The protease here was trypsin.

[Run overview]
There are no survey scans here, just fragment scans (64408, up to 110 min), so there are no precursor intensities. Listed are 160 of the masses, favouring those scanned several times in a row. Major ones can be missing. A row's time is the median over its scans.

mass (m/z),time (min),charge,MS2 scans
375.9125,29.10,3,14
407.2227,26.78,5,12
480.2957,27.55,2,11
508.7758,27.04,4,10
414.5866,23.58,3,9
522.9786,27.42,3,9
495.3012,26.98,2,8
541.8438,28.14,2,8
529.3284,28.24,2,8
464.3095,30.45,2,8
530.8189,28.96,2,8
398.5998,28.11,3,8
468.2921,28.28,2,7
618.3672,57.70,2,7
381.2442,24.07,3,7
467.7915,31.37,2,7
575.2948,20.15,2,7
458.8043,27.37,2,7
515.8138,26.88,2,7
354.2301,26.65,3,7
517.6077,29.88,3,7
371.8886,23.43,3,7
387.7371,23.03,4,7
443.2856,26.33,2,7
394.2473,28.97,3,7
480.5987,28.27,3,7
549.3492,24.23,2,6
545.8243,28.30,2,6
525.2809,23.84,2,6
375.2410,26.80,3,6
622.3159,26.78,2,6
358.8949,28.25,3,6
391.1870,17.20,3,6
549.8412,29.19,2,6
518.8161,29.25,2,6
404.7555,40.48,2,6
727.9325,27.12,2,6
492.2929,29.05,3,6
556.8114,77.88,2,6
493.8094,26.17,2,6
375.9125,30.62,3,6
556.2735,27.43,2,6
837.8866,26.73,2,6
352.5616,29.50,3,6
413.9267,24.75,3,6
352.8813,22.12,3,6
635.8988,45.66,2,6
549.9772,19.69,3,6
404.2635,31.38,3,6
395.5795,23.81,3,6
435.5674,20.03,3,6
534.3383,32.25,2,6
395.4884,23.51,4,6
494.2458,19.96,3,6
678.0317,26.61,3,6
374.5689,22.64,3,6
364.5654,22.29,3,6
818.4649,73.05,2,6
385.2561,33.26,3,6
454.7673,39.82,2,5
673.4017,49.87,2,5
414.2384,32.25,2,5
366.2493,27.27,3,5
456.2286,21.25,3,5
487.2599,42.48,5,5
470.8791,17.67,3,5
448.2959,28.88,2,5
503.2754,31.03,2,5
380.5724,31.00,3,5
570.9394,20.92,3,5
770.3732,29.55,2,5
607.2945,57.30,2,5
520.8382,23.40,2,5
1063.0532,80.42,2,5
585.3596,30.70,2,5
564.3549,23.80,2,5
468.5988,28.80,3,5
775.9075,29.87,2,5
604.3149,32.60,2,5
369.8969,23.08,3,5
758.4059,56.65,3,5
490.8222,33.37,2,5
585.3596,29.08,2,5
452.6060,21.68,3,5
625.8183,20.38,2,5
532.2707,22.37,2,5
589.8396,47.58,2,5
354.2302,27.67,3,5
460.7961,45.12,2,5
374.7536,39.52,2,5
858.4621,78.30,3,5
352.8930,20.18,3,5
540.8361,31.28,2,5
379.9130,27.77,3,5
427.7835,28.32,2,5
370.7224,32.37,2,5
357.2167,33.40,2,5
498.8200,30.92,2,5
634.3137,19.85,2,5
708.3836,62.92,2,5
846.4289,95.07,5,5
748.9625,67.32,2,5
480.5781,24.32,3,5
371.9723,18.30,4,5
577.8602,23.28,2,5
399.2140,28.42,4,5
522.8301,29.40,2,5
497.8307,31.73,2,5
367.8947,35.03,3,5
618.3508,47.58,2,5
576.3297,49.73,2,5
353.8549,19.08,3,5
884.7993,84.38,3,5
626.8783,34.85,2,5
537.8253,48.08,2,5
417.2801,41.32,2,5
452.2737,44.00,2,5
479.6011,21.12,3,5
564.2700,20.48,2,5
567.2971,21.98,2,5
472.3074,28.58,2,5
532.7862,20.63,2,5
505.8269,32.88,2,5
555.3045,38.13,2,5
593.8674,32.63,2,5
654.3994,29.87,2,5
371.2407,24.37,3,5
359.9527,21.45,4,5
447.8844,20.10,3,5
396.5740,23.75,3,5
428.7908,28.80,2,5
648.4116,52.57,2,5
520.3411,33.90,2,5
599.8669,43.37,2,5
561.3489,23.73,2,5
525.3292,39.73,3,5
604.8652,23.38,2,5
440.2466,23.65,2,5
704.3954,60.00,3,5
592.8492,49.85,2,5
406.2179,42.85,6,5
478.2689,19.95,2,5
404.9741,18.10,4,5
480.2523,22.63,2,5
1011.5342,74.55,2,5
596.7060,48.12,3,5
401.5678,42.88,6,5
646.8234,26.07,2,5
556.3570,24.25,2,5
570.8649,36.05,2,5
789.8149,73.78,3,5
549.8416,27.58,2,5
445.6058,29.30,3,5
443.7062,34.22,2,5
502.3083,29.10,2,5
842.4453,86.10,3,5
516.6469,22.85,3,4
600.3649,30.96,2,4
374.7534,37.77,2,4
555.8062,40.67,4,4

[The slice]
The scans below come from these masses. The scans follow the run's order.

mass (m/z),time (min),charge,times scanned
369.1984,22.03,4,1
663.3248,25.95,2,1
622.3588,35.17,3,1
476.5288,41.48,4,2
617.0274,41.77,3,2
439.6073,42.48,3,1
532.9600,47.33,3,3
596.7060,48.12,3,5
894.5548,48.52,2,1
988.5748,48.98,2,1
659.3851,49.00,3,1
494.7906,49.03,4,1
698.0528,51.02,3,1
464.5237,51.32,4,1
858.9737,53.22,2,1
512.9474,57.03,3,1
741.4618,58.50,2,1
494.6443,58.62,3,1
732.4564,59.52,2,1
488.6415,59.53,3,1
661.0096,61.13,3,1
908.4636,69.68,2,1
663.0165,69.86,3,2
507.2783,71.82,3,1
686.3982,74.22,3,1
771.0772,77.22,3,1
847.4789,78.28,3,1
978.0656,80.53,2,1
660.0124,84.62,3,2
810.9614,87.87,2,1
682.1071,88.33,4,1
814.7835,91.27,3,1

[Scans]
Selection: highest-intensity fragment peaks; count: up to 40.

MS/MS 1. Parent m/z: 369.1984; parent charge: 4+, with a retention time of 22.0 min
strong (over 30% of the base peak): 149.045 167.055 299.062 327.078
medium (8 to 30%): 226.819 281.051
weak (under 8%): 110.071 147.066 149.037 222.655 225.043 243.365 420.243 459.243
Suggested sequence: [TMTpro]-DHSEQELRR - likely, 65%; else none of these - unlikely, 35%
Assignments: 110.071 = imm. H; 222.655 = y3^2; 420.243 = b1; 459.243 = y7^2

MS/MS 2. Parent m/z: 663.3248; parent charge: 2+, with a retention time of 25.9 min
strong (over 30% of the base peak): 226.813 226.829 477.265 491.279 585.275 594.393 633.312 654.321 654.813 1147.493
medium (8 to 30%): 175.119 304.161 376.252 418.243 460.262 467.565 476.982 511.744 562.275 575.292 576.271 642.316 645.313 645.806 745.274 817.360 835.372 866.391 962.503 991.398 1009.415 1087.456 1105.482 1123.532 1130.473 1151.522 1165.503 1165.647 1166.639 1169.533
Suggested sequence: [TMTpro]-ADMEDRER - confident, 99%
Assignments: 175.119 = y1; 304.161 = y2; 376.252 = b1; 460.262 = y3; 491.279 = b2; 511.744 = b6^2; 575.292 = y4; 576.271 = b7^2; 654.321 = prec-18^2; 654.813 = prec-17^2; 817.360 = y6-18; 835.372 = y6; 866.391 = b5; 1123.532 = a7; 1151.522 = b7

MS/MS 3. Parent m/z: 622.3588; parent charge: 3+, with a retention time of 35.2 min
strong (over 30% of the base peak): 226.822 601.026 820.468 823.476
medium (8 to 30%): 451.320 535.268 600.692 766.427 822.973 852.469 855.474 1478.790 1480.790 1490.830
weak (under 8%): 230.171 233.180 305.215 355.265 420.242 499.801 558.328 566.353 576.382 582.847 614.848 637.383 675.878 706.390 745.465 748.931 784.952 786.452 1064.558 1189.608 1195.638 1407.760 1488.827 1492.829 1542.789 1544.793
Suggested sequence: [TMTpro]-K[TMTpro]GGM[Oxidation]TEADK[TMTpro] - probable, 90%
Assignments: 305.215 = cleaved tag; 451.320 = y1; 499.801 = b4^2; 566.353 = y2; 601.026 = prec-64^3; 614.848 = b6^2; 637.383 = y3; 766.427 = y4; 1064.558 = y8-64

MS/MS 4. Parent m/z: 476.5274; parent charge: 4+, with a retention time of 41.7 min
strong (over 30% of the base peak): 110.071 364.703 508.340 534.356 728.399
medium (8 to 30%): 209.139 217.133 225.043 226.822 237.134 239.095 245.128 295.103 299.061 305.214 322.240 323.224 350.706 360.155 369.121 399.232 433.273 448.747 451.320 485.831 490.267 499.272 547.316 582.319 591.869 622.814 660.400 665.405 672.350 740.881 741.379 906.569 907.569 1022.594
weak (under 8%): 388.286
Suggested sequence: [TMTpro]-THGQPATPSTIGK[TMTpro] - probable, 90%
Assignments: 110.071 = imm. H; 305.214 = cleaved tag; 364.703 = b4^2; 448.747 = b6^2; 451.320 = y1; 490.267 = b7-18^2; 499.272 = b7^2; 508.340 = y2; 728.399 = b4

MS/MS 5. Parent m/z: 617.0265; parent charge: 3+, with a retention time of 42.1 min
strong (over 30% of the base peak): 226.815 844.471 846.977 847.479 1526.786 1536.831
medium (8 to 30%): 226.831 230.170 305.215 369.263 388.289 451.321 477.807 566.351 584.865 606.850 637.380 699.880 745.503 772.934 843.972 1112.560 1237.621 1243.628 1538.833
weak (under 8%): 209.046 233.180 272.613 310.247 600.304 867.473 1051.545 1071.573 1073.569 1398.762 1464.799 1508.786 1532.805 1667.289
Compared with scan 3, this peptide measures about 16.00 Da lighter. Shared peaks include scan 3's y1, y2 and y3. Shifted by that mass, divided by the ion's charge: scan 3's b6^2 to 606.850.
Suggested sequence: [TMTpro]-K[TMTpro]GGMTEADK[TMTpro] - confident, 99%
Assignments: 305.215 = cleaved tag; 369.263 = b1^2; 451.321 = y1; 566.351 = y2; 606.850 = b6^2; 637.380 = y3; 699.880 = b8^2; 867.473 = y5; 1112.560 = y8; 1398.762 = b8

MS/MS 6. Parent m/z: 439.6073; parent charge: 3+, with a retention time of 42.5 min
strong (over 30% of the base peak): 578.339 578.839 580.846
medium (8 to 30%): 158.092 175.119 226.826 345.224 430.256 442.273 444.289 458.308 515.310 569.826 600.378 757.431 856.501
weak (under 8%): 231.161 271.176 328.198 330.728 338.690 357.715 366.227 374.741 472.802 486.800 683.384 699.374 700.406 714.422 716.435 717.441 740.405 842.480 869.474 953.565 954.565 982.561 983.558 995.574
Suggested sequence: [TMTpro]-RVGNQLGLR - confident, 99%
Assignments: 158.092 = y1-17; 175.119 = y1; 231.161 = b1^2; 271.176 = y2-17; 328.198 = y3-17; 345.224 = y3; 357.715 = b4-17^2; 366.227 = b4^2; 430.256 = b5^2; 458.308 = y4; 486.800 = b6^2; 515.310 = b7^2; 600.378 = b3-17; 683.384 = y6-17; 700.406 = y6; 714.422 = b4-17; 740.405 = y7-17; 757.431 = y7; 842.480 = b5-17; 856.501 = y8

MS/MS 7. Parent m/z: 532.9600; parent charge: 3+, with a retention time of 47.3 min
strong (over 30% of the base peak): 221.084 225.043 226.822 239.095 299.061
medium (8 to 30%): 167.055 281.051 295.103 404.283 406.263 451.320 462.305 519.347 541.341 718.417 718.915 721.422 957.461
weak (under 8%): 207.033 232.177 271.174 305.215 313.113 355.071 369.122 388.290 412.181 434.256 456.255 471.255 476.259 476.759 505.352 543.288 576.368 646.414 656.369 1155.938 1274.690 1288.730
Suggested sequence: [TMTpro]-VHVDGELSPPSR - probable, 90%
Assignments: 271.174 = b2^2; 305.215 = cleaved tag; 404.283 = b1; 456.255 = y4; 471.255 = b6^2; 541.341 = b2; 543.288 = y5; 656.369 = y6; 957.461 = y9

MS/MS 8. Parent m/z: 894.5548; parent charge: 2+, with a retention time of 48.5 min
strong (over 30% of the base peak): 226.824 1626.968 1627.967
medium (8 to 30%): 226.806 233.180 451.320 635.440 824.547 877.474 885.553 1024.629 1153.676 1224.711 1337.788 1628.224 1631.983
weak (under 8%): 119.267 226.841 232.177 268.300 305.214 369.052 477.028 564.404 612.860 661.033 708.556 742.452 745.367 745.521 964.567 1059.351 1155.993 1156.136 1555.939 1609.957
Suggested sequence: [TMTpro]-SK[TMTpro]AEQ[Deamidated]ALK[TMTpro] - confident, 99%
Assignments: 305.214 = cleaved tag; 451.320 = y1; 564.404 = y2; 612.860 = b6^2; 635.440 = y3; 824.547 = b2; 885.553 = prec-18^2; 964.567 = y6; 1024.629 = b4; 1153.676 = b5; 1224.711 = b6; 1337.788 = b7

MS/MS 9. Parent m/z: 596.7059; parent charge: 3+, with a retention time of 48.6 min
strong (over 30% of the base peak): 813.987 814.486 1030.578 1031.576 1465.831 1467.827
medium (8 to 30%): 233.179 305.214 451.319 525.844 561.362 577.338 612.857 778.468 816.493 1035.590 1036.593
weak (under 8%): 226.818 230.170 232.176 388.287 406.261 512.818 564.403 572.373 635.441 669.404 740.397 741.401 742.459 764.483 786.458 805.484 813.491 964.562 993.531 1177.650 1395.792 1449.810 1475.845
Same neutral mass as scan 8, at another charge and at about the same time. Shared peaks include that scan's b6^2, y1, y2, y3 and y6.
Suggested sequence: [TMTpro]-SK[TMTpro]AEQ[Deamidated]ALK[TMTpro] - probable, 85%; else none of these - unlikely, 15%
Assignments: 305.214 = cleaved tag; 451.319 = y1; 512.818 = b4^2; 564.403 = y2; 577.338 = b5^2; 612.857 = b6^2; 635.441 = y3; 669.404 = b7^2; 764.483 = y4; 964.562 = y6

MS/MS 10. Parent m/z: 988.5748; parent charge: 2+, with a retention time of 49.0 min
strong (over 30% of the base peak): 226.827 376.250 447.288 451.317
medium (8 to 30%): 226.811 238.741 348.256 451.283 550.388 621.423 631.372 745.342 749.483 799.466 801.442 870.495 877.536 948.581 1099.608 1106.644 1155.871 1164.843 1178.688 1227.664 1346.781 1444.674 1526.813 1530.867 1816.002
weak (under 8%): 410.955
Suggested sequence: [TMTpro]-AAPSPAASAAQGAAVK[TMTpro] - confident, 99%
Assignments: 348.256 = a1; 376.250 = b1; 447.288 = b2; 451.317 = y1; 550.388 = y2; 621.423 = y3; 631.372 = b4; 749.483 = y5; 799.466 = b6; 870.495 = b7; 877.536 = y6; 948.581 = y7; 1099.608 = b10; 1106.644 = y9; 1227.664 = b11

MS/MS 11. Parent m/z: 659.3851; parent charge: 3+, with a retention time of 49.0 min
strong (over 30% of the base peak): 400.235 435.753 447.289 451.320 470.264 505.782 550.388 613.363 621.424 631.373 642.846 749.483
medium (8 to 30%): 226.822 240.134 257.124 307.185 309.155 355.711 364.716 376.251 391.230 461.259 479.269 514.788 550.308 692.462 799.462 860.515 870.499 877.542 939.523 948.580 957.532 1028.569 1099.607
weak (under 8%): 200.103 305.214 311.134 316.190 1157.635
The same neutral mass as scan 10, in a different charge state and at about the same time. Recurring here: that scan's b7, b10, y1, y2, y3, y5, y6 and y7.
Suggested sequence: [TMTpro]-AAPSPAASAAQGAAVK[TMTpro] - confident, 99%
Assignments: 200.103 = internal AQ; 240.134 = internal PAA; 257.124 = internal AQG; 305.214 = cleaved tag; 376.251 = b1; 447.289 = b2; 451.320 = y1; 550.388 = y2; 613.363 = b4-18; 621.424 = y3; 631.373 = b4; 692.462 = y4; 749.483 = y5; 799.462 = b6; 860.515 = y6-17; 870.499 = b7; 877.542 = y6; 939.523 = b8-18; 948.580 = y7; 957.532 = b8; 1028.569 = b9; 1099.607 = b10

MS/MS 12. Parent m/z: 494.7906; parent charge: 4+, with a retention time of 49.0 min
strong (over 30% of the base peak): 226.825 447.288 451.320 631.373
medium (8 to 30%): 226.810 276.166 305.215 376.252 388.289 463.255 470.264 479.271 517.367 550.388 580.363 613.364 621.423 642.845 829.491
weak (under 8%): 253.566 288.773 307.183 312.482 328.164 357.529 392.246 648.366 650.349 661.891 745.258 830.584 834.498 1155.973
The same neutral mass as scan 11, in a different charge state and at about the same time. The peaks in common include scan 11's b1, b2, b4, y1, y2 and y3.
Suggested sequence: [TMTpro]-AAPSPAASAAQGAAVK[TMTpro] - probable, 90%
Assignments: 305.215 = cleaved tag; 328.164 = internal AAQG; 376.252 = b1; 447.288 = b2; 451.320 = y1; 550.388 = y2; 613.364 = b4-18; 621.423 = y3; 631.373 = b4

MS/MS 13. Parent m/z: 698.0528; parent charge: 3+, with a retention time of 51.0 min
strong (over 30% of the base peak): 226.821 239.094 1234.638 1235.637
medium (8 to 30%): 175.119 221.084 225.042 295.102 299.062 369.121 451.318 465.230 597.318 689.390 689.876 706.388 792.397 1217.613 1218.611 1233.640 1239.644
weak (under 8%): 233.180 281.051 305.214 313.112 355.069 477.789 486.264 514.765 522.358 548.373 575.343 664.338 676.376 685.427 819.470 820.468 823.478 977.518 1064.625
Suggested sequence: [TMTpro]-NNMQHVAGITEAAK[TMTpro] - probable, 90%
Assignments: 305.214 = cleaved tag; 451.318 = y1; 465.230 = b5^2; 514.765 = b6^2; 522.358 = y2; 664.338 = b3; 706.388 = y11-17^2; 792.397 = b4; 823.478 = y5; 1064.625 = y8

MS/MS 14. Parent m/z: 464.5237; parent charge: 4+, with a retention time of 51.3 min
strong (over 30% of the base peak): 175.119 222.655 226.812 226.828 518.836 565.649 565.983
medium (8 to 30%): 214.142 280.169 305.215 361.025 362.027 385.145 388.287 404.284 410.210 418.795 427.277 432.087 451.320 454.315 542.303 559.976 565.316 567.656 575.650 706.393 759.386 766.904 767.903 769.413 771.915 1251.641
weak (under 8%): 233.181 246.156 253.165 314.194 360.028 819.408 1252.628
Suggested sequence: [TMTpro]-VK[TMTpro]AEMEN[Deamidated]LRR - confident, 99%
Assignments: 175.119 = y1; 214.142 = y3-17^2; 222.655 = y3^2; 280.169 = y4^2; 305.215 = cleaved tag; 314.194 = y2-17; 404.284 = b1; 410.210 = y6^2; 418.795 = b2^2; 427.277 = y3-17; 454.315 = b3^2; 518.836 = b4^2; 542.303 = y4-17; 706.393 = b7^2; 819.408 = y6

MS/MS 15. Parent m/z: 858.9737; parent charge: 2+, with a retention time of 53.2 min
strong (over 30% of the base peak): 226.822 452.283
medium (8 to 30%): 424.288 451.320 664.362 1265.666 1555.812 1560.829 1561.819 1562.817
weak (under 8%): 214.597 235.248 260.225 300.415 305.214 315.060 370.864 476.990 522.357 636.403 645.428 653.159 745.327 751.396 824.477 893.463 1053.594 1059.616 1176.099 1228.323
Suggested sequence: [TMTpro]-FPDSAATSNAK[TMTpro] - confident, 99%
Assignments: 305.214 = cleaved tag; 424.288 = a1; 451.320 = y1; 452.283 = b1; 522.357 = y2; 636.403 = y3; 664.362 = b3; 751.396 = b4; 824.477 = y5; 893.463 = b6; 1053.594 = y8; 1265.666 = y10

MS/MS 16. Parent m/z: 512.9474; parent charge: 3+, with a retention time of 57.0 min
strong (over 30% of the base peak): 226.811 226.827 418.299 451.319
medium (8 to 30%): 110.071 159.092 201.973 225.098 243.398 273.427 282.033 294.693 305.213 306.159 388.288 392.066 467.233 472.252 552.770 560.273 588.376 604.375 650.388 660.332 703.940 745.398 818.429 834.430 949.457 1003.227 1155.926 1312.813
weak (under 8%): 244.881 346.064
Suggested sequence: [TMTpro]-LWN[Deamidated]DDHK[TMTpro] - confident, 99%
Assignments: 110.071 = imm. H; 159.092 = imm. W; 294.693 = y2^2; 305.213 = cleaved tag; 418.299 = b1; 451.319 = y1; 467.233 = y5^2; 560.273 = y6^2; 588.376 = y2; 604.375 = b2; 818.429 = y4; 834.430 = b4; 949.457 = b5

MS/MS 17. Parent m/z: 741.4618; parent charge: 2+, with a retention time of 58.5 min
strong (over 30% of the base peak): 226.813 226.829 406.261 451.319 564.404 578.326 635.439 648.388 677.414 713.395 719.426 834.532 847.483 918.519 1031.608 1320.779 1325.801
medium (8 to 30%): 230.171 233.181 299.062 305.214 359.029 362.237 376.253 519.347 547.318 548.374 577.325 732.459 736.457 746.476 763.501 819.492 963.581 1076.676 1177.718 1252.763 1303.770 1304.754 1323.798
Suggested sequence: [TMTpro]-TLEAQALK[TMTpro] - confident, 99%
Assignments: 305.214 = cleaved tag; 406.261 = b1; 451.319 = y1; 519.347 = b2; 564.404 = y2; 635.439 = y3; 648.388 = b3; 719.426 = b4; 732.459 = prec-18^2; 746.476 = y4-17; 763.501 = y4; 819.492 = a5; 834.532 = y5; 847.483 = b5; 918.519 = b6; 963.581 = y6; 1031.608 = b7; 1076.676 = y7

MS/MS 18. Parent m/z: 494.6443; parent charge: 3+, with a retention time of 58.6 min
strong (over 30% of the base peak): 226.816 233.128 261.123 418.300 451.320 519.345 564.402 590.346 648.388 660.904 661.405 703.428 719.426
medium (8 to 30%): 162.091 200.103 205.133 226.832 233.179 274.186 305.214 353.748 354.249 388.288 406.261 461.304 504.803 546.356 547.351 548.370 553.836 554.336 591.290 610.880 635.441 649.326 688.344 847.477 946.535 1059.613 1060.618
The same neutral mass as scan 17, at another charge and at about the same time. The peaks in common include that scan's b1, b2, b3, b4, b5, y1, y2 and y3.
Suggested sequence: [TMTpro]-TLEAQALK[TMTpro] - confident, 99%
Assignments: 305.214 = cleaved tag; 406.261 = b1; 451.320 = y1; 519.345 = b2; 564.402 = y2; 635.441 = y3; 648.388 = b3; 719.426 = b4; 847.477 = b5

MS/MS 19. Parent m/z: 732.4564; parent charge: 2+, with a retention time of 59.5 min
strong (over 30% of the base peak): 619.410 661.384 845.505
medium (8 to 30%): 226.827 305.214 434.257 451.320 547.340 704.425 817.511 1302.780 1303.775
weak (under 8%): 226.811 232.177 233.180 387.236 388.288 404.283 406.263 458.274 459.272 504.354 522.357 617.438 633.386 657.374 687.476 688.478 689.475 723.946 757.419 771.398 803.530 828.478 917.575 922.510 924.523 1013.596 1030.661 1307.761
Suggested sequence: [TMTpro]-ELNAIPAK[TMTpro] - confident, 99%
Assignments: 305.214 = cleaved tag; 406.263 = a1; 434.257 = b1; 451.320 = y1; 522.357 = y2; 547.340 = b2; 619.410 = y3; 633.386 = a3; 661.384 = b3; 723.946 = prec-17^2; 803.530 = y5; 817.511 = a5; 828.478 = b5-17; 845.505 = b5; 917.575 = y6; 1013.596 = b7; 1030.661 = y7

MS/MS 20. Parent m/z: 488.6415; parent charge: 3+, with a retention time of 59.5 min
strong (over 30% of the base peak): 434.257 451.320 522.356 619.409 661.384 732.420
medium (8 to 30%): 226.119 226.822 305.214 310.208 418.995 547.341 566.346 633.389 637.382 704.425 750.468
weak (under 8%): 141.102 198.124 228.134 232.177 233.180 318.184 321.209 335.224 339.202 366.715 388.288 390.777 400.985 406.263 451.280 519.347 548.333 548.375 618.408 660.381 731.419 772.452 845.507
Same neutral mass as scan 19, in a different charge state and at about the same time. Recurring here: scan 19's b1, b2, b3, b5, y1, y2 and y3.
Suggested sequence: [TMTpro]-ELNAIPAK[TMTpro] - confident, 99%
Assignments: 228.134 = internal LN; 305.214 = cleaved tag; 310.208 = y3^2; 406.263 = a1; 434.257 = b1; 451.320 = y1; 519.347 = a2; 522.356 = y2; 547.341 = b2; 619.409 = y3; 633.389 = a3; 661.384 = b3; 704.425 = a4; 732.420 = b4; 845.507 = b5

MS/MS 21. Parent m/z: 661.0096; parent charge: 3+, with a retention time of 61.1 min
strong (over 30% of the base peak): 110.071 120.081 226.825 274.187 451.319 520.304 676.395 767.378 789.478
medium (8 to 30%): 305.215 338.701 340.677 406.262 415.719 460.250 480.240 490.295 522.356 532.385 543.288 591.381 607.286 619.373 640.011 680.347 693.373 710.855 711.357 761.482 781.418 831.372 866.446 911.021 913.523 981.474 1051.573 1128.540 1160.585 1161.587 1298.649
Suggested sequence: [TMTpro]-TNVGLFDVSHM[Oxidation]GEVR - confident, 99%
Assignments: 110.071 = imm. H; 120.081 = imm. F; 274.187 = y2; 305.215 = cleaved tag; 406.262 = b1; 460.250 = y4; 520.304 = b2; 543.288 = y5-64; 591.381 = a3; 607.286 = y5; 619.373 = b3; 676.395 = b4; 680.347 = y6-64; 761.482 = a5; 767.378 = y7-64; 789.478 = b5; 831.372 = y7; 866.446 = y8-64; 981.474 = y9-64; 1051.573 = b7; 1128.540 = y10-64; 1298.649 = y12-64

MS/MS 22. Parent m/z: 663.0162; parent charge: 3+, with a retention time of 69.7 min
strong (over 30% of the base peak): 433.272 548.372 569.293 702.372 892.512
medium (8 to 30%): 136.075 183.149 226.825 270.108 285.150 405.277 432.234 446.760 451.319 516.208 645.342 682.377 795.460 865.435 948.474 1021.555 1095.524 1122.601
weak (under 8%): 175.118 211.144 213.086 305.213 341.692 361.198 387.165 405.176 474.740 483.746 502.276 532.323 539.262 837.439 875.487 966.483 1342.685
Suggested sequence: [TMTpro]-QPN[Deamidated]GYTEPLLHAWR - confident, 98%
Assignments: 136.075 = imm. Y; 175.118 = y1; 183.149 = internal PL-28; 211.144 = internal PL; 213.086 = internal PN[Deamidated]; 270.108 = internal PN[Deamidated]G; 285.150 = y4^2; 305.213 = cleaved tag; 341.692 = y5^2; 361.198 = y2; 405.277 = a1; 432.234 = y3; 433.272 = b1; 446.760 = y7^2; 502.276 = y8-18^2; 532.323 = internal PLLHA; 569.293 = y4; 682.377 = y5; 702.372 = b4; 795.460 = y6; 837.439 = a5; 865.435 = b5; 875.487 = y7-17; 892.512 = y7; 948.474 = b6-18; 966.483 = b6; 1021.555 = y8; 1095.524 = b7; 1122.601 = y9; 1342.685 = y11

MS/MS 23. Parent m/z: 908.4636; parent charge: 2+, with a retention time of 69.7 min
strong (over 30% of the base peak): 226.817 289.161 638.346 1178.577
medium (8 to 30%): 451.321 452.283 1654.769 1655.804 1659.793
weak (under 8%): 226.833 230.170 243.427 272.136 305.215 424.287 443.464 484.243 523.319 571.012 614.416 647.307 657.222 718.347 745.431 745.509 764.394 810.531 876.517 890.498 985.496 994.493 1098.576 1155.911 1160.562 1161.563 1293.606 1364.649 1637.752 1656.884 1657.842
Suggested sequence: [TMTpro]-FADPSYLASVGDNR - confident, 99%
Assignments: 272.136 = y2-17; 289.161 = y2; 305.215 = cleaved tag; 424.287 = a1; 452.283 = b1; 523.319 = b2; 638.346 = b3; 647.307 = y6; 718.347 = y7; 985.496 = b6; 994.493 = y9; 1098.576 = b7; 1160.562 = y11-18; 1161.563 = y11-18 13C; 1178.577 = y11; 1293.606 = y12; 1364.649 = y13

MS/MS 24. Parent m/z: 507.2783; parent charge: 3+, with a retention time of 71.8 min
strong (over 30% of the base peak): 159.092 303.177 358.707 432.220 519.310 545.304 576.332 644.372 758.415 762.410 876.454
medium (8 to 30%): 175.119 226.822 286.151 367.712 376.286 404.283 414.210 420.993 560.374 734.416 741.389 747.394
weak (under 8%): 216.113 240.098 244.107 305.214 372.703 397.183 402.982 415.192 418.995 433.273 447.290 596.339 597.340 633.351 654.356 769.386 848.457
Suggested sequence: [TMTpro]-VDGWNVLEQR - confident, 99%
Assignments: 159.092 = imm. W; 175.119 = y1; 216.113 = internal GW-28; 244.107 = internal GW; 286.151 = y2-17; 303.177 = y2; 305.214 = cleaved tag; 376.286 = a1; 404.283 = b1; 414.210 = y3-18; 415.192 = y3-17; 432.220 = y3; 519.310 = b2; 545.304 = y4; 576.332 = b3; 644.372 = y5; 734.416 = a4; 741.389 = y6-17; 758.415 = y6; 762.410 = b4; 848.457 = a5; 876.454 = b5

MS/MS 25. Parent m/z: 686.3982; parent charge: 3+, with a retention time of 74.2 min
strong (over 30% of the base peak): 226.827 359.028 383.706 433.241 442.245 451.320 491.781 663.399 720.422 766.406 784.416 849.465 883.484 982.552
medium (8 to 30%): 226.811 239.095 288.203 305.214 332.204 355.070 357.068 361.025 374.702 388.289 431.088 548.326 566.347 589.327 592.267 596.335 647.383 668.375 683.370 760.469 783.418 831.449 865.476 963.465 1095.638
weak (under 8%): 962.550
Suggested sequence: [TMTpro]-AGYSTVVLIEGPDK[TMTpro] - confident, 99%
Assignments: 305.214 = cleaved tag; 332.204 = y3^2; 451.320 = y1; 566.347 = y2; 596.335 = b3; 663.399 = y3; 683.370 = b4; 720.422 = y4; 766.406 = b5-18; 784.416 = b5; 831.449 = y5-18; 849.465 = y5; 865.476 = b6-18; 883.484 = b6; 962.550 = y6; 982.552 = b7; 1095.638 = b8

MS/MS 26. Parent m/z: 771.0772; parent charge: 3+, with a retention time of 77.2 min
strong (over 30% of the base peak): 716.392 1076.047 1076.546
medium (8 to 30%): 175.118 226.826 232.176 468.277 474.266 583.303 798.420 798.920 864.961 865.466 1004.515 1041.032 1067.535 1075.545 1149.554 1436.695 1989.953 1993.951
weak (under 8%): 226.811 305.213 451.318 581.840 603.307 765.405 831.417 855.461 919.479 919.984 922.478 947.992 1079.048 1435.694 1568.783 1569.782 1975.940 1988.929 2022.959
Suggested sequence: [TMTpro]-YDFK[TMTpro]GNFDLEGLER - confident, 99%
Assignments: 175.118 = y1; 305.213 = cleaved tag; 468.277 = b1; 474.266 = y4; 581.840 = b4^2; 583.303 = b2; 603.307 = y5; 716.392 = y6; 765.405 = prec-17^3; 798.420 = b8^2; 798.920 = b8^2 13C; 831.417 = y7; 864.961 = y12^2; 865.466 = y12^2 13C; 919.479 = b10^2; 919.984 = b10^2 13C; 922.478 = y13^2; 947.992 = b11^2; 1149.554 = y10

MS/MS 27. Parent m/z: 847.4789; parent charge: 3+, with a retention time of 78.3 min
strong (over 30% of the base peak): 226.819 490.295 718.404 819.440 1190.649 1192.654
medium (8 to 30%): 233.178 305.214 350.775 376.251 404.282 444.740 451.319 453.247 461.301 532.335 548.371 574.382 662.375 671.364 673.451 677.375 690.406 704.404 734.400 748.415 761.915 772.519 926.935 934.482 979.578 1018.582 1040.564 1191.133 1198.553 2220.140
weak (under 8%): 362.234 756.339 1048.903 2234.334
Suggested sequence: [TMTpro]-GVLVVMN[Deamidated]DTVLDGRDVTK[TMTpro] - confident, 99%
Assignments: 305.214 = cleaved tag; 362.234 = b1; 451.319 = y1; 461.301 = b2; 490.295 = y6^2; 574.382 = b3; 673.451 = b4; 704.404 = y10^2; 761.915 = y11^2; 772.519 = b5; 819.440 = y12^2; 934.482 = y14^2; 979.578 = y6; 1018.582 = b7; 1040.564 = y16^2; 1190.649 = y8-17

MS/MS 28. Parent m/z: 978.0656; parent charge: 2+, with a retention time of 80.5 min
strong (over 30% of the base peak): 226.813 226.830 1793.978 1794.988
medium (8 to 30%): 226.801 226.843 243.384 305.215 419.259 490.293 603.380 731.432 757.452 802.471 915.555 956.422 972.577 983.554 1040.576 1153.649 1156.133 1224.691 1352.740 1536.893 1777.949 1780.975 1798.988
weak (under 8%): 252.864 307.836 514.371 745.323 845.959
Suggested sequence: [TMTpro]-NALQALGPEGGEIILR - confident, 99%
Assignments: 305.215 = cleaved tag; 419.259 = b1; 490.293 = b2; 514.371 = y4; 603.380 = b3; 731.432 = b4; 757.452 = y7; 802.471 = b5; 915.555 = b6; 972.577 = b7; 983.554 = y9; 1040.576 = y10; 1153.649 = y11; 1224.691 = y12; 1352.740 = y13; 1536.893 = y15

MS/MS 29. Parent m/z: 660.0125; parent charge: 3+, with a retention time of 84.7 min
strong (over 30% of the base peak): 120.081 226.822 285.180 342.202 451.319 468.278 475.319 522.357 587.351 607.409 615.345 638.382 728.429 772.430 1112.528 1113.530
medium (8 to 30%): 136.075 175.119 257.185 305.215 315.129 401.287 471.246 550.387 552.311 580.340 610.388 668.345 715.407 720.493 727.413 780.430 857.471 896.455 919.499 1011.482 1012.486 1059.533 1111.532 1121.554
Suggested sequence: [TMTpro]-YFLESDFGQGEILR - confident, 99%
Assignments: 120.081 = imm. F; 136.075 = imm. Y; 175.119 = y1; 305.215 = cleaved tag; 315.129 = internal QGE; 401.287 = y3; 468.278 = b1; 587.351 = y5; 615.345 = b2; 715.407 = y6; 728.429 = b3; 772.430 = y7; 857.471 = b4; 919.499 = y8; 1059.533 = b6; 1121.554 = y10

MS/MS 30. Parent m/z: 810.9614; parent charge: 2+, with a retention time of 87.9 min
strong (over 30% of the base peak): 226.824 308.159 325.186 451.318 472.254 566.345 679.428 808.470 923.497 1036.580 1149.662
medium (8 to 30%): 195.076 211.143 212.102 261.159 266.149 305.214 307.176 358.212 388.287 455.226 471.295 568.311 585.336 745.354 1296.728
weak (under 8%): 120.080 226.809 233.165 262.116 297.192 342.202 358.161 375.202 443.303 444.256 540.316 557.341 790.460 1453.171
Suggested sequence: NPLFLLDEIDK[TMTpro] - confident, 99%
Assignments: 120.080 = imm. F; 195.076 = b2-17; 211.143 = internal PL; 212.102 = b2; 233.165 = internal LF-28; 261.159 = internal LF; 297.192 = a3; 305.214 = cleaved tag; 307.176 = b3-18; 308.159 = b3-17; 325.186 = b3; 342.202 = internal LLD; 358.161 = internal LDE; 358.212 = internal PLF; 444.256 = a4; 451.318 = y1; 455.226 = b4-17; 471.295 = internal PLFL; 472.254 = b4; 557.341 = a5; 566.345 = y2; 568.311 = b5-17; 585.336 = b5; 679.428 = y3; 790.460 = y4-18; 808.470 = y4; 923.497 = y5; 1036.580 = y6; 1149.662 = y7; 1296.728 = y8

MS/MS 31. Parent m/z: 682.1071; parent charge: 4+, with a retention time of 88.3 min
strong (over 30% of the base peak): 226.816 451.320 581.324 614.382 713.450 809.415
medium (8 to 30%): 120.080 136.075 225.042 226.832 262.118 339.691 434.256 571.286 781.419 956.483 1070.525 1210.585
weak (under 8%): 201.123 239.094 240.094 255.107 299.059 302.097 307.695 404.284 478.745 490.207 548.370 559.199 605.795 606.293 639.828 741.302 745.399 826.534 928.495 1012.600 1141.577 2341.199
Suggested sequence: [TMTpro]-EFPMFNASIDDAAGEIVYK[TMTpro] - likely, 65%; else [TMTpro]-EFPMFNASIDDAAGELVYK[TMTpro] - unlikely, 35%
The sequence fits with Ile and with Leu.
Assignments (top candidate): 120.080 = imm. F; 136.075 = imm. Y; 201.123 = internal SI; 262.118 = internal FN; 302.097 = internal DDA; 307.695 = y2^2; 434.256 = b1; 451.320 = y1; 490.207 = internal PMFN; 581.324 = b2; 614.382 = y2; 713.450 = y3; 781.419 = a4; 809.415 = b4; 826.534 = y4; 928.495 = a5; 956.483 = b5; 1012.600 = y6; 1070.525 = b6; 1210.585 = b8-18

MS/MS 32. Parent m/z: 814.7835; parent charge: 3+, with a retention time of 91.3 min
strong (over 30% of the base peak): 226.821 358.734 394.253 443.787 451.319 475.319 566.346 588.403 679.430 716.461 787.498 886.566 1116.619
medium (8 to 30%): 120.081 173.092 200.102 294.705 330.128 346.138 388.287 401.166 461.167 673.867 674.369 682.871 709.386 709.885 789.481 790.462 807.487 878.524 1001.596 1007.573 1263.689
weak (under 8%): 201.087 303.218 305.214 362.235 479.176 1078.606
Suggested sequence: [TMTpro]-GLLQAVDDFTAEAQLDK[TMTpro] - confident, 99%
Assignments: 120.081 = imm. F; 173.092 = internal TA; 200.102 = internal QA; 201.087 = internal AE; 305.214 = cleaved tag; 330.128 = internal VDD; 362.235 = b1; 401.166 = internal AVDD; 451.319 = y1; 475.319 = b2; 479.176 = internal DDFT; 566.346 = y2; 588.403 = b3; 679.430 = y3; 716.461 = b4; 787.498 = b5; 789.481 = y4-18; 790.462 = y4-17; 807.487 = y4; 878.524 = y5; 886.566 = b6; 1001.596 = b7; 1007.573 = y6; 1078.606 = y7; 1116.619 = b8; 1263.689 = b9

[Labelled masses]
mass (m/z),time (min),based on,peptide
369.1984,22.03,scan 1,[TMTpro]-DHSEQELRR (uncertain)
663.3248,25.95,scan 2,[TMTpro]-ADMEDRER
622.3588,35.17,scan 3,[TMTpro]-K[TMTpro]GGM[Oxidation]TEADK[TMTpro]
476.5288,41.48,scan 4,[TMTpro]-THGQPATPSTIGK[TMTpro]
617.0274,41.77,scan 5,[TMTpro]-K[TMTpro]GGMTEADK[TMTpro]
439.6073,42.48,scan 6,[TMTpro]-RVGNQLGLR
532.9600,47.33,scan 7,[TMTpro]-VHVDGELSPPSR
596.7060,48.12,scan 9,[TMTpro]-SK[TMTpro]AEQ[Deamidated]ALK[TMTpro]
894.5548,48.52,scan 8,[TMTpro]-SK[TMTpro]AEQ[Deamidated]ALK[TMTpro]
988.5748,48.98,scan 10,[TMTpro]-AAPSPAASAAQGAAVK[TMTpro]
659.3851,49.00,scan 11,[TMTpro]-AAPSPAASAAQGAAVK[TMTpro]
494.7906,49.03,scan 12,[TMTpro]-AAPSPAASAAQGAAVK[TMTpro]
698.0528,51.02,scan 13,[TMTpro]-NNMQHVAGITEAAK[TMTpro]
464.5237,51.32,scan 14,[TMTpro]-VK[TMTpro]AEMEN[Deamidated]LRR
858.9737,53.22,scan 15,[TMTpro]-FPDSAATSNAK[TMTpro]
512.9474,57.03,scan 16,[TMTpro]-LWN[Deamidated]DDHK[TMTpro]
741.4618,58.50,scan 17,[TMTpro]-TLEAQALK[TMTpro]
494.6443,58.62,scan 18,[TMTpro]-TLEAQALK[TMTpro]
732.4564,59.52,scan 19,[TMTpro]-ELNAIPAK[TMTpro]
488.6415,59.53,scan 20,[TMTpro]-ELNAIPAK[TMTpro]
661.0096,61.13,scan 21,[TMTpro]-TNVGLFDVSHM[Oxidation]GEVR
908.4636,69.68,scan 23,[TMTpro]-FADPSYLASVGDNR
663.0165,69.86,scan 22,[TMTpro]-QPN[Deamidated]GYTEPLLHAWR
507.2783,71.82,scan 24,[TMTpro]-VDGWNVLEQR
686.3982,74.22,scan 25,[TMTpro]-AGYSTVVLIEGPDK[TMTpro]
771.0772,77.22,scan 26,[TMTpro]-YDFK[TMTpro]GNFDLEGLER
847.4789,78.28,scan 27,[TMTpro]-GVLVVMN[Deamidated]DTVLDGRDVTK[TMTpro]
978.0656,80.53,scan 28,[TMTpro]-NALQALGPEGGEIILR
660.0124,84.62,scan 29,[TMTpro]-YFLESDFGQGEILR
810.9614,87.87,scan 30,NPLFLLDEIDK[TMTpro]
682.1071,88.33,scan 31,[TMTpro]-EFPMFNASIDDAAGEIVYK[TMTpro] (I or L uncertain)
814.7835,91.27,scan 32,[TMTpro]-GLLQAVDDFTAEAQLDK[TMTpro]